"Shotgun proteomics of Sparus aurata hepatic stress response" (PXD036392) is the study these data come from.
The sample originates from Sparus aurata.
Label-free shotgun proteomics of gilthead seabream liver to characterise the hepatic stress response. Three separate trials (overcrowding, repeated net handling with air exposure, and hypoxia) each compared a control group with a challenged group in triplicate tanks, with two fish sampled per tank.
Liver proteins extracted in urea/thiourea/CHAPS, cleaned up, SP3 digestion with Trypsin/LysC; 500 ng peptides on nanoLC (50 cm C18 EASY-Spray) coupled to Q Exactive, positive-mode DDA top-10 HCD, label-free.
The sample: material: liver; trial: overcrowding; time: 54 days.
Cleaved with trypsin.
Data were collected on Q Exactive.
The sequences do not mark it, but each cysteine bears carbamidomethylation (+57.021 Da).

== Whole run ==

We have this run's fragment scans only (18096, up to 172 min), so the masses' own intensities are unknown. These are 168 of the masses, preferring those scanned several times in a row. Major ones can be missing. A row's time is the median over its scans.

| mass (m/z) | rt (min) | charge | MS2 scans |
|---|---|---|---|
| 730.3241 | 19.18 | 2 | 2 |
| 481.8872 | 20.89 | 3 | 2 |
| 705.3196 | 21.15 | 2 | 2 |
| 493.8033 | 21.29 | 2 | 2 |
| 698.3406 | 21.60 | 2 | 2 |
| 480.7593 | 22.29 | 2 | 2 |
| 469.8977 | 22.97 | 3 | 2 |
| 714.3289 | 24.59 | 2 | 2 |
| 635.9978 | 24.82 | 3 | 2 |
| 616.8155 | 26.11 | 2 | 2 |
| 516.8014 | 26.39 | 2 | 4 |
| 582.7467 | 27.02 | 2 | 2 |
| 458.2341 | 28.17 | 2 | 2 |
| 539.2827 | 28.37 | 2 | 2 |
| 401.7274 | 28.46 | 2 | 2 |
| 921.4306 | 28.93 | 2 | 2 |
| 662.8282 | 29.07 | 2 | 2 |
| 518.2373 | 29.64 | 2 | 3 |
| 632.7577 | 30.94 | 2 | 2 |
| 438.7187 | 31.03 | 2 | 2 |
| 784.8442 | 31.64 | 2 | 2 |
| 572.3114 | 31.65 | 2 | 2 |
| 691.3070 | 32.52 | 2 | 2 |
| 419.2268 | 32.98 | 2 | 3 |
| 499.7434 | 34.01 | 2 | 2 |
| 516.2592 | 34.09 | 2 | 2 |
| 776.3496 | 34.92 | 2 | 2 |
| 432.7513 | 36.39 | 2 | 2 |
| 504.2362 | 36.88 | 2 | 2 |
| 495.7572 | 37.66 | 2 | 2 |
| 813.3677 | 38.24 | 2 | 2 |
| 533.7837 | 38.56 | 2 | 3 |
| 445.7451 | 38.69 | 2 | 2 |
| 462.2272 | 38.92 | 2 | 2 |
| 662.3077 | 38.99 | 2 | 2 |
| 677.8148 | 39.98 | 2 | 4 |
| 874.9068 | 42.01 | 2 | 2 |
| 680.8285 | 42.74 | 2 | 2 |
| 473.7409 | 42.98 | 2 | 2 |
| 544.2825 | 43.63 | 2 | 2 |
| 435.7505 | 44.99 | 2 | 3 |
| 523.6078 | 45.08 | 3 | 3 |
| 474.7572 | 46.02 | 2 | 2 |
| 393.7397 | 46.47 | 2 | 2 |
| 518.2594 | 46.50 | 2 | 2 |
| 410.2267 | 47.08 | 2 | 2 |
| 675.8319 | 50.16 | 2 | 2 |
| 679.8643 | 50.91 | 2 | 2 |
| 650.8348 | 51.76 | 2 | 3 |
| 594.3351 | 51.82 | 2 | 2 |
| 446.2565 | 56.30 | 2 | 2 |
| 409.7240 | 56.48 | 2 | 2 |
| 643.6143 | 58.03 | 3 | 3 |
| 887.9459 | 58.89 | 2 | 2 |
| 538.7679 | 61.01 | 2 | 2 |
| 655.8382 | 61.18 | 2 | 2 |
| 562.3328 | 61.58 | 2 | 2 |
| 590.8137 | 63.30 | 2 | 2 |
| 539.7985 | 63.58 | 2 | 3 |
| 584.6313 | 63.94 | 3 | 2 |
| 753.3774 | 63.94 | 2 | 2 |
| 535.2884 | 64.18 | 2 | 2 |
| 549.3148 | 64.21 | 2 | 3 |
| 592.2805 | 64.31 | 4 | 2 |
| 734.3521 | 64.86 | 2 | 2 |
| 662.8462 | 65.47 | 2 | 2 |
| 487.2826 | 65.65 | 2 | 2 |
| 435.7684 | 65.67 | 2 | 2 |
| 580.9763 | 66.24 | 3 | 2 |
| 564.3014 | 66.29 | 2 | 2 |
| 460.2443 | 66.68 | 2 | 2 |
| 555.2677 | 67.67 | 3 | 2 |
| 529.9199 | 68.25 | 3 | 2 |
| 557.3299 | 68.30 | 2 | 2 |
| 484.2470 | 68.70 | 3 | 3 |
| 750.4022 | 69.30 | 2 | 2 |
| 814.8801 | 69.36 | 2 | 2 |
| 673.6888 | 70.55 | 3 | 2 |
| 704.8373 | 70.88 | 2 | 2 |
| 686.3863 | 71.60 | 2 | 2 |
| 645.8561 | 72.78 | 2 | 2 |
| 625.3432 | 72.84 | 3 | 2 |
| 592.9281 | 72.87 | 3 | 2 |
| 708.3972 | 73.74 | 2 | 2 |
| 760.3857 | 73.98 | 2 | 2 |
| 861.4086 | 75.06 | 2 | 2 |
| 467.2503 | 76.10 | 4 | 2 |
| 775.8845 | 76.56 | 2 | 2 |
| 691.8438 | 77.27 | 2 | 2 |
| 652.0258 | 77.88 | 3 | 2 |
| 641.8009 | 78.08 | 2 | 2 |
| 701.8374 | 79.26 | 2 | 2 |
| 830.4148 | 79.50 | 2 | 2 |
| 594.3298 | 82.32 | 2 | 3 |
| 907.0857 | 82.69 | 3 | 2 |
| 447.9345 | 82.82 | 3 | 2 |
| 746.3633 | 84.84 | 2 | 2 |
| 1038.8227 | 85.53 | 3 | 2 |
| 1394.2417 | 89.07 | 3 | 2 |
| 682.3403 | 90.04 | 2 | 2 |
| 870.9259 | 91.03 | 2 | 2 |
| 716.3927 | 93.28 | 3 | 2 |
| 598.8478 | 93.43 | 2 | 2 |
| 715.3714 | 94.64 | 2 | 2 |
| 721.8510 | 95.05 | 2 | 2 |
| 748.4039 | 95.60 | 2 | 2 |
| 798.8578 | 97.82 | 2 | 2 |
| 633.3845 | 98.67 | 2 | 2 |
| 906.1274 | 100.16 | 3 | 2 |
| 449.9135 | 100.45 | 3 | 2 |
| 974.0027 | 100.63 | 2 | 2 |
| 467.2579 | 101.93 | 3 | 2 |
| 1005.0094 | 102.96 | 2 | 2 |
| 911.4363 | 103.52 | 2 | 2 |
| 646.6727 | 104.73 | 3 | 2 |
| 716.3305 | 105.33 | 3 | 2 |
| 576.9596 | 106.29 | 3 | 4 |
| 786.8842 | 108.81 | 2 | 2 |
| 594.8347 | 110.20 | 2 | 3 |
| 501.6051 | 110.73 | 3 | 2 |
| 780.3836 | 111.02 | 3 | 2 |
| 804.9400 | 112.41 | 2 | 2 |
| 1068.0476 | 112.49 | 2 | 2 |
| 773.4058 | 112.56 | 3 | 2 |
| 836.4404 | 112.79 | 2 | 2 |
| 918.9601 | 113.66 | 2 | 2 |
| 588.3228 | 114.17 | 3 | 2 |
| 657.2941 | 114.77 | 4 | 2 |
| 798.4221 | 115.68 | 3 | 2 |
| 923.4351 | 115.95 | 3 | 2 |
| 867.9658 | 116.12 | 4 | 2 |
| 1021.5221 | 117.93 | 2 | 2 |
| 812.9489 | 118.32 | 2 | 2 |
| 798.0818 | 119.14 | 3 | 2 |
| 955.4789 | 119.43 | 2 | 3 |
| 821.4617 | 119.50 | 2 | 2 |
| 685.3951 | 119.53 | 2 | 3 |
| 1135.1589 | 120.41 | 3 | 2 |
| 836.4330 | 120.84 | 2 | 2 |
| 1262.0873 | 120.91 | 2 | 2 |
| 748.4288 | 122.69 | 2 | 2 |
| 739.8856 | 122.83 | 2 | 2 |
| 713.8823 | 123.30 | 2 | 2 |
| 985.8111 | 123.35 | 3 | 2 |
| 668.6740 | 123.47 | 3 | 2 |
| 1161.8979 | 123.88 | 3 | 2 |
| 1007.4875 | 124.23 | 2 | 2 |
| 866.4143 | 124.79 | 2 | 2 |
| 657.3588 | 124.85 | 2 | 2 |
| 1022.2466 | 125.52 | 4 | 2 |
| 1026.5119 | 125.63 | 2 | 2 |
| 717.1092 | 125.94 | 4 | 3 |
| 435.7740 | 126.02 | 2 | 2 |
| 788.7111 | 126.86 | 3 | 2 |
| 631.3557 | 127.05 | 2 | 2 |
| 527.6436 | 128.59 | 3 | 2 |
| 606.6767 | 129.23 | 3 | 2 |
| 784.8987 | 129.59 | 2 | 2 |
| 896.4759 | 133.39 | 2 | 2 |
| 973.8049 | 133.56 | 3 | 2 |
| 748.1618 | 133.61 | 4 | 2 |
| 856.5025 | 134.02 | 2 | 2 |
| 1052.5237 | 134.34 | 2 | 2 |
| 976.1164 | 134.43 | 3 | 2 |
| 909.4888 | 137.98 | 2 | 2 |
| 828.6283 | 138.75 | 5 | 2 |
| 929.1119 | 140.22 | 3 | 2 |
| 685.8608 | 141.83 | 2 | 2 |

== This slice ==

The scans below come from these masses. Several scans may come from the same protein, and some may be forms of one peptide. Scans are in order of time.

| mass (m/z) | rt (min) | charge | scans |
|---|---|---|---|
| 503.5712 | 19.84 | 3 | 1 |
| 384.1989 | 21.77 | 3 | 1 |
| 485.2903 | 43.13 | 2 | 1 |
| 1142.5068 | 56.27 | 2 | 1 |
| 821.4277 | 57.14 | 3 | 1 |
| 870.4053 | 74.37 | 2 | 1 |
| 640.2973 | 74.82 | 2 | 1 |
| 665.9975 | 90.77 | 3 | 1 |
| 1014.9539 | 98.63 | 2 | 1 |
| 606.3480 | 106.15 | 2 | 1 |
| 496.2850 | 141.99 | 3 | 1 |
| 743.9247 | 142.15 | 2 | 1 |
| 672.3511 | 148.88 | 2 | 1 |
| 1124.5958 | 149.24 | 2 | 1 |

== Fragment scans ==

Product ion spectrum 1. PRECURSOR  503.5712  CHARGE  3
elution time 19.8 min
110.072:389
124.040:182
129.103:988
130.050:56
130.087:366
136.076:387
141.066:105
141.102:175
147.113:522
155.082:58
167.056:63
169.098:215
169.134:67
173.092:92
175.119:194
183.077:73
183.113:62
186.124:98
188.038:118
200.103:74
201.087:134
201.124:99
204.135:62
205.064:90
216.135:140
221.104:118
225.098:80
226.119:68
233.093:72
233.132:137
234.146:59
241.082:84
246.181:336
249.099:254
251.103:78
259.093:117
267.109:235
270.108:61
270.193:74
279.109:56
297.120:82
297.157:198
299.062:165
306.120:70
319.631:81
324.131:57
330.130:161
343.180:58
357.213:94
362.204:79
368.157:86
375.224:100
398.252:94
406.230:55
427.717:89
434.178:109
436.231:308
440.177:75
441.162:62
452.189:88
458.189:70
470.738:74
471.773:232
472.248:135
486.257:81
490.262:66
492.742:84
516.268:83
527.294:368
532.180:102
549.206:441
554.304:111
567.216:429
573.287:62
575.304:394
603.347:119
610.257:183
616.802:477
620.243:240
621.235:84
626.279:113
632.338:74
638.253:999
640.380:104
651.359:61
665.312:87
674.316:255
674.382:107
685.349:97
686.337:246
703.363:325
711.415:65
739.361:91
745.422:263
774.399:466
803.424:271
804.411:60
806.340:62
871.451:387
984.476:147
Peptide matches:
  EHGQDAPAQAEEVK (very high)
Source protein: Heterogeneous nuclear ribonucleoprotein U like 1 (HNRNPUL1, A0A671XLI7)
Annotated peaks: 147.113 -> y1 +K, 246.181 -> y2 +V, 375.224 -> y3 +E, 575.304 -> y5 +AE, 703.363 -> y6 +Q, 774.399 -> y7 +A, 871.451 -> y8 +P, 436.231 -> y8^2, 267.109 -> b2 +EH, 324.131 -> b3 +G, 452.189 -> b4 +Q, 567.216 -> b5 +D, 638.253 -> b6 +A, 319.631 -> b6^2, 368.157 -> b7^2 +P, 806.340 -> b8 +A, 129.103 -> y1-H2O, 130.087 -> y1-NH3, 357.213 -> y3-H2O, 486.257 -> y4-H2O, 685.349 -> y6-H2O, 686.337 -> y6-NH3, 343.180 -> y6-H2O^2, 427.717 -> y8-NH3^2, 249.099 -> b2-H2O, 306.120 -> b3-H2O, 434.178 -> b4-H2O, 549.206 -> b5-H2O, 620.243 -> b6-H2O, 610.257 -> a6, 141.102 -> internal-AP-CO, 169.098 -> internal-AP, 173.092 -> internal-AE-CO, 183.077 -> internal-AE-H2O, 200.103 -> internal-AQ, 201.087 -> internal-AE, 241.082 -> internal-EE-H2O, 259.093 -> internal-EE, 297.157 -> internal-PAQ, 330.130 -> internal-AEE, 458.189 -> internal-QAEE, 626.279 -> internal-PAQAEE, 110.072 -> Imm-H

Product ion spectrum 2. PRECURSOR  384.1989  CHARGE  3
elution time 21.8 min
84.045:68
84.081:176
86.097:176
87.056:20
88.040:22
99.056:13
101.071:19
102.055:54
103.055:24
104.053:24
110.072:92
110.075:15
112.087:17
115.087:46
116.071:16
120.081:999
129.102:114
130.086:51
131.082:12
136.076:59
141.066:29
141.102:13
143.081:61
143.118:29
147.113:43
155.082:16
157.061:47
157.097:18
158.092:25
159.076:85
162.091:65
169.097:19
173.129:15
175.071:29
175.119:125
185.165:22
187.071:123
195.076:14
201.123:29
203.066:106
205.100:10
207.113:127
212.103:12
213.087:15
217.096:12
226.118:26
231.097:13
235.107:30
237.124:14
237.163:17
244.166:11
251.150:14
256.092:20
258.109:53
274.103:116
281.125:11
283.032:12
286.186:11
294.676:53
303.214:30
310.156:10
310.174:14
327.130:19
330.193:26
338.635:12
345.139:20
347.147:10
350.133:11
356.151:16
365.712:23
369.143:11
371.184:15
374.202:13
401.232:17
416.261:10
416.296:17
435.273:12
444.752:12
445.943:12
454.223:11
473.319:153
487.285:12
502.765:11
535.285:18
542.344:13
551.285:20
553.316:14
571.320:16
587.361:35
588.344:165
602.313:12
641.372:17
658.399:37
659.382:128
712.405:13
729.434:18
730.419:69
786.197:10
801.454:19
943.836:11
Peptide matches:
  FSDAAAN[+0.9840]GIKR (very high)
Source protein: Zgc:152830 (zgc:152830, A0A671U9K6)
Annotated peaks: 175.119 -> y1 +R, 303.214 -> y2 +K, 416.296 -> y3 +I, 473.319 -> y4 +G, 237.163 -> y4^2, 588.344 -> y5 +N[+0.9840], 294.676 -> y5^2, 659.382 -> y6 +A, 330.193 -> y6^2, 730.419 -> y7 +A, 365.712 -> y7^2, 801.454 -> y8 +A, 401.232 -> y8^2, 235.107 -> b2 +FS, 350.133 -> b3 +D, 158.092 -> y1-NH3, 286.186 -> y2-NH3, 571.320 -> y5-NH3, 217.096 -> b2-H2O, 207.113 -> a2, 115.087 -> internal-AA-CO, 143.081 -> internal-AA, 159.076 -> internal-DA-CO, 175.071 -> internal-SD-CO, 187.071 -> internal-DA, 203.066 -> internal-SD, 256.092 -> internal-SDA-H2O, 258.109 -> internal-DAA, 274.103 -> internal-SDA, 345.139 -> internal-SDAA, 84.081 -> Imm-K-NH3, 86.097 -> Imm-L/I, 88.040 -> Imm-D, 112.087 -> Imm-R-NH3, 120.081 -> Imm-F

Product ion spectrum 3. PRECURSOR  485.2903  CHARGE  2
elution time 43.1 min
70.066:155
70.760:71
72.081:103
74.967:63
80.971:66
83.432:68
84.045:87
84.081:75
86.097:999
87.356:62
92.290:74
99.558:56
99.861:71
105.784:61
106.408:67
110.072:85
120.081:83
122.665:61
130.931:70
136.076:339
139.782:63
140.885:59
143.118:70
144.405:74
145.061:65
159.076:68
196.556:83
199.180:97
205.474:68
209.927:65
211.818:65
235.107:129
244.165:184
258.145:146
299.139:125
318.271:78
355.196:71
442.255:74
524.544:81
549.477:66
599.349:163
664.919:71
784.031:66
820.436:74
Peptide matches:
  SGLLINQPK (high)
Source protein: aldehyde dehydrogenase (NAD(+)) (ALDH7A1, A0A671URL5)
Annotated peaks: 244.165 -> y2 +PK, 599.349 -> y5 +INQ, 145.061 -> b2 +SG, 258.145 -> b3 +L, 355.196 -> y3-NH3, 70.066 -> Imm-P, 84.045 -> Imm-Q-NH3, 84.081 -> Imm-K-NH3, 86.097 -> Imm-L/I

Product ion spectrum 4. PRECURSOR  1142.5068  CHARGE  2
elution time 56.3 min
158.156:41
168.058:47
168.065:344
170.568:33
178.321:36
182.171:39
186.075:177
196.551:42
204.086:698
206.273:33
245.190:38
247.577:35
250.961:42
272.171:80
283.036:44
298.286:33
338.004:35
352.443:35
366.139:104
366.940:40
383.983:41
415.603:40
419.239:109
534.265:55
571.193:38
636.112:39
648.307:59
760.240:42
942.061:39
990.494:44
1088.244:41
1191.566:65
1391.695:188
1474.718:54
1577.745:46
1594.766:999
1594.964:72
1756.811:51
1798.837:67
Peptide matches:
  SIN[+892.3172]STQINDFPR (high)
Source protein: Beta-hexosaminidase (HEXB, A0A671W3X0)
Annotated peaks: 272.171 -> y2 +PR, 419.239 -> y3 +F, 534.265 -> y4 +D, 648.307 -> y5 +N, 990.494 -> y8 +TQI, 1191.566 -> y10 +NS, 168.065 -> ox HexNAc-2H2O, 186.075 -> ox HexNAc-H2O, 204.086 -> ox HexNAc, 366.139 -> ox HexHexNAc, 1391.695 -> Y0, 1594.766 -> Y1

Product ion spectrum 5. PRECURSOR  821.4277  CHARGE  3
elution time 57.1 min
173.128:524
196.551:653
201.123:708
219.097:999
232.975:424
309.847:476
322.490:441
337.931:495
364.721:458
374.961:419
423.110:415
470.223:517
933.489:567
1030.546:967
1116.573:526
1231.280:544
Peptide matches:
  ETATPPPPQTPTKPALTEEELSK (low)
Source protein: Eukaryotic translation initiation factor 4 gamma 1 (EIF4G1, A0A671XZG8), if the peptide is right
Annotated peaks: 1116.573 -> y10, 933.489 -> y17^2, 1030.546 -> y19^2 +PP

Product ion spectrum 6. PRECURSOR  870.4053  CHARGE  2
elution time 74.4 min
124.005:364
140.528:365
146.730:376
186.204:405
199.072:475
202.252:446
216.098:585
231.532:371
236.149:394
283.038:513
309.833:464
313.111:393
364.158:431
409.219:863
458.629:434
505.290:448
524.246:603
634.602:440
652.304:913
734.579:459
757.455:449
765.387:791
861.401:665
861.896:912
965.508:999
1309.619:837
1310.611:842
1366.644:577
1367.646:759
Peptide matches:
  QSSAGPSCSLLQDAYR (very high)
Source protein: Beta-hexosaminidase (HEXB, A0A671W3X0)
Annotated peaks: 409.219 -> y3 +AYR, 524.246 -> y4 +D, 652.304 -> y5 +Q, 765.387 -> y6 +L, 965.508 -> y8 +SL, 1309.619 -> y11 +PSC, 1366.644 -> y12 +G, 216.098 -> b2 +QS, 199.072 -> b2-NH3, 861.401 -> precursor-H2O^2, 861.896 -> precursor-NH3^2, 1310.611 -> y11 iso1, 1367.646 -> y12 iso1

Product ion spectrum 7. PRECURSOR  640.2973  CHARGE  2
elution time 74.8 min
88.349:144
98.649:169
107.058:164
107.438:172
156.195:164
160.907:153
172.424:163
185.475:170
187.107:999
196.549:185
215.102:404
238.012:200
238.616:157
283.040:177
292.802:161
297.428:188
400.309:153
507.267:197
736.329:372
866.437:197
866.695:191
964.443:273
Peptide matches:
  DVTDINDAFNR (high)
Source protein: Beta-hexosaminidase (HEXB, A0A671W3X0)
Annotated peaks: 507.267 -> y4, 736.329 -> y6 +ND, 964.443 -> y8 +DI, 215.102 -> b2 +DV, 187.107 -> a2

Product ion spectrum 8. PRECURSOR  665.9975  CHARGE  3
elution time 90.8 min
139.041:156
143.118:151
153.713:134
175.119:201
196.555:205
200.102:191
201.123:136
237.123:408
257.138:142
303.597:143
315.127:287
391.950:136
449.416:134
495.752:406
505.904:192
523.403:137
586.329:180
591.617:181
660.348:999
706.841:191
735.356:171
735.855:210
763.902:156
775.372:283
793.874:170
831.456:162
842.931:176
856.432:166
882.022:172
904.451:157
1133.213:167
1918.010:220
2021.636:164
Peptide matches:
  AGADIVGINCHLDPMTGVR (high)
Source protein: a variant or close relative of Betaine--homocysteine S-methyltransferase 1-like (LOC115582329, A0A671UW19)
Annotated peaks: 175.119 -> y1 +R, 660.348 -> y6, 775.372 -> y7 +D, 706.841 -> y12^2, 735.356 -> y13^2 +G, 200.102 -> b3 +AGA, 315.127 -> b4 +D, 735.855 -> y13^2 iso1

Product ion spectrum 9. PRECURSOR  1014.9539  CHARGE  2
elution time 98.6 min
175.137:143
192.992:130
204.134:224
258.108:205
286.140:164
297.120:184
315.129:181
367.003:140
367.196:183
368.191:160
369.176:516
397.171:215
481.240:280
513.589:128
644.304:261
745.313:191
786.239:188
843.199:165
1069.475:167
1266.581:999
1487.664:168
Peptide matches:
  QEGVEGYPTFNYYNYGK (high)
Source protein: Protein disulfide-isomerase A5 (PDIA5, A0A671XHK1)
Annotated peaks: 204.134 -> y2 +GK, 367.196 -> y3 +Y, 481.240 -> y4 +N, 644.304 -> y5 +Y, 1266.581 -> y10, 258.108 -> b2 +QE, 315.129 -> b3 +G, 297.120 -> b3-H2O, 397.171 -> b4-NH3, 745.313 -> b7-H2O, 286.140 -> internal-EGV

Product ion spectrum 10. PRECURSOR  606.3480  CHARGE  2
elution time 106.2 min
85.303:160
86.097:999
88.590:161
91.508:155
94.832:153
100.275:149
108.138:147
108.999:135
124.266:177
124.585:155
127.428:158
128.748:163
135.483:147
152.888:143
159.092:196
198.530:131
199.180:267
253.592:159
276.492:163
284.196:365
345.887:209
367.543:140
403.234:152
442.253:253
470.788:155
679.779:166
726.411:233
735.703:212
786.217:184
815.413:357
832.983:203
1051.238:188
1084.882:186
Peptide matches:
  LLGIPDDVIEK (low)
Source protein: Fatty acid-binding protein, liver-type (FABP6, A0A0E3EKN4), if the peptide is right
Annotated peaks: 815.413 -> y7, 284.196 -> b3 +LLG, 199.180 -> a2, 86.097 -> Imm-L/I

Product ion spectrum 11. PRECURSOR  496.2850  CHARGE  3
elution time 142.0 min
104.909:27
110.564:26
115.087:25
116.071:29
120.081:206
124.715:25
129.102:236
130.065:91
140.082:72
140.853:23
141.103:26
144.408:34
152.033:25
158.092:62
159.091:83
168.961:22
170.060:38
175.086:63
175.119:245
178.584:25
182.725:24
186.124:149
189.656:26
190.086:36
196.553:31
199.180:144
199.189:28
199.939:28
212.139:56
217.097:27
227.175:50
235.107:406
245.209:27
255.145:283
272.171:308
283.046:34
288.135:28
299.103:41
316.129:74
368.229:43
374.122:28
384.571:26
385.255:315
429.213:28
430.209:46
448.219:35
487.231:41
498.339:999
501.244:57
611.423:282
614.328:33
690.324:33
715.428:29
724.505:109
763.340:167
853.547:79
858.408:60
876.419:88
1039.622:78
Peptide matches:
  DFGKWELILLPR (very high)
Source protein: 1,4-alpha-glucan branching enzyme (GBE1, A0A671V463)
Annotated peaks: 175.119 -> y1 +R, 272.171 -> y2 +P, 385.255 -> y3 +L, 498.339 -> y4 +L, 611.423 -> y5 +I, 724.505 -> y6 +L, 853.547 -> y7 +E, 1039.622 -> y8 +W, 448.219 -> b4, 763.340 -> b6 +WE, 876.419 -> b7 +L, 158.092 -> y1-NH3, 255.145 -> y2-NH3, 368.229 -> y3-NH3, 430.209 -> b4-H2O, 858.408 -> b7-H2O, 235.107 -> a2, 186.124 -> internal-GK, 199.180 -> internal-LI-CO, 227.175 -> internal-LI, 288.135 -> internal-WE-CO, 316.129 -> internal-WE, 429.213 -> internal-WEL, 501.244 -> internal-GKWE, 120.081 -> Imm-F, 159.091 -> Imm-W

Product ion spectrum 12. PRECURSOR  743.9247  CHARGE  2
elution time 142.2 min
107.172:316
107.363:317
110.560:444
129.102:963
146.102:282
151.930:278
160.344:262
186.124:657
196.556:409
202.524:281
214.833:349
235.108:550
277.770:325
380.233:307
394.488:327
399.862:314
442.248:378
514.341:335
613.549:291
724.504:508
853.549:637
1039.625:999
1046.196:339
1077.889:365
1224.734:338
The same neutral mass as scan 11, at another charge and at about the same time. Shared peaks include scan 11's y6, y7 and y8.
Peptide matches:
  DFGKWELILLPR (high)
Source protein: 1,4-alpha-glucan branching enzyme (GBE1, A0A671V463)
Annotated peaks: 724.504 -> y6, 853.549 -> y7 +E, 1039.625 -> y8 +W, 1224.734 -> y10 +GK, 235.108 -> a2

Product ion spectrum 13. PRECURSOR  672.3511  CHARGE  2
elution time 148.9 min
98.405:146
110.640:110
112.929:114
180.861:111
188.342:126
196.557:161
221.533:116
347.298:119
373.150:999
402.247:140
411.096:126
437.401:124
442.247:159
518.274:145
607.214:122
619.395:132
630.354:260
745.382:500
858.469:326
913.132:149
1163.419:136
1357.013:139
Peptide matches:
  [-17.0265]-QFNLLDIDNLR (very high)
Source protein: 1,4-alpha-glucan branching enzyme (GBE1, A0A671V463)
Annotated peaks: 402.247 -> y3 +NLR, 630.354 -> y5 +ID, 745.382 -> y6 +D, 858.469 -> y7 +L, 373.150 -> b3 +[-17.0265]-QFN

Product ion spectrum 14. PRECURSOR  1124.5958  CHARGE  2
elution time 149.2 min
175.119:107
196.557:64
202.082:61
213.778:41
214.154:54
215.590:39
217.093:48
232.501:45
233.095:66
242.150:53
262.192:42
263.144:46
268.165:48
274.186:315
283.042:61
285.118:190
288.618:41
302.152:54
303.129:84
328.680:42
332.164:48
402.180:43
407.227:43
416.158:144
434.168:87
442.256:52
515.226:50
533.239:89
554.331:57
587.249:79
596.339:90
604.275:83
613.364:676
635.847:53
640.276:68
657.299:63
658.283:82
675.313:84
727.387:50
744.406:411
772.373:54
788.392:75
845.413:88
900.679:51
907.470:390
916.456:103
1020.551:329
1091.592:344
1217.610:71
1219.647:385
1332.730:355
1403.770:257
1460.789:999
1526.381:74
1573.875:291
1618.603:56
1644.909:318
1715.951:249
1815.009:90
Peptide matches:
  NSTMVAALGALQALYMPLEVR (very high)
Source protein: Zgc:152830 (zgc:152830, A0A671U9K6)
Annotated peaks: 175.119 -> y1 +R, 274.186 -> y2 +V, 613.364 -> y5 +PLE, 744.406 -> y6 +M, 907.470 -> y7 +Y, 1020.551 -> y8 +L, 1091.592 -> y9 +A, 1219.647 -> y10 +Q, 1332.730 -> y11 +L, 1403.770 -> y12 +A, 1460.789 -> y13 +G, 1573.875 -> y14 +L, 1644.909 -> y15 +A, 1715.951 -> y16 +A, 1815.009 -> y17 +V, 202.082 -> b2 +NS, 303.129 -> b3 +T, 434.168 -> b4 +M, 533.239 -> b5 +V, 604.275 -> b6 +A, 675.313 -> b7 +A, 788.392 -> b8 +L, 845.413 -> b9 +G, 916.456 -> b10 +A, 596.339 -> y5-NH3, 727.387 -> y6-NH3, 285.118 -> b3-H2O, 416.158 -> b4-H2O, 515.226 -> b5-H2O, 587.249 -> b6-NH3, 657.299 -> b7-H2O, 658.283 -> b7-NH3, 214.154 -> internal-LQ-CO, 233.095 -> internal-TM, 242.150 -> internal-LQ, 302.152 -> internal-MVA, 332.164 -> internal-TMV

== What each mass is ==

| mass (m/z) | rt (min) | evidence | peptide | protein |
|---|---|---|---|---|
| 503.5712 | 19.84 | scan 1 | EHGQDAPAQAEEVK | HNRNPUL1 |
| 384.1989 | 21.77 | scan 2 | FSDAAAN[+0.9840]GIKR | Zgc:152830 (A0A671U9K6) |
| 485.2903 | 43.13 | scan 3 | SGLLINQPK | ALDH7A1 |
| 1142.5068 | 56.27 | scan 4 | SIN[+892.3172]STQINDFPR | HEXB |
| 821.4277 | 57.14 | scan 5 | ETATPPPPQTPTKPALTEEELSK (uncertain) | EIF4G1, if the peptide is right |
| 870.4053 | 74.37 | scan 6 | QSSAGPSCSLLQDAYR | HEXB |
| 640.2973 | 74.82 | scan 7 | DVTDINDAFNR | HEXB |
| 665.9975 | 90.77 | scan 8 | AGADIVGINCHLDPMTGVR | a variant or close relative of Betaine--homocysteine S-methyltransferase 1-like (A0A671UW19) |
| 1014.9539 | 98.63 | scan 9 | QEGVEGYPTFNYYNYGK | PDIA5 |
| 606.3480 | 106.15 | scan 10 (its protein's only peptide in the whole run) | LLGIPDDVIEK (uncertain) | FABP6, if the peptide is right (rests on one peptide) |
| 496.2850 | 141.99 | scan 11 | DFGKWELILLPR | GBE1 |
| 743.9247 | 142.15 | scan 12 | DFGKWELILLPR | GBE1 |
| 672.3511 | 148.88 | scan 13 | [-17.0265]-QFNLLDIDNLR | GBE1 |
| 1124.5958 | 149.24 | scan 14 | NSTMVAALGALQALYMPLEVR | Zgc:152830 (A0A671U9K6) |

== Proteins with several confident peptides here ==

- Scans 2 and 14: 2 peptides of Zgc:152830 (zgc:152830, A0A671U9K6). These scans cover residues 88-98 and 119-139 of its 517 residues.
- Scans 4, 6 and 7: 3 peptides of Beta-hexosaminidase (HEXB, A0A671W3X0). These scans cover residues 77-92, 183-194 and 516-526 of its 556 residues.
- Scans 11, 12 and 13: 2 peptides of 1,4-alpha-glucan branching enzyme (GBE1, A0A671V463). These scans cover residues 103-114 and 551-561 of its 689 residues.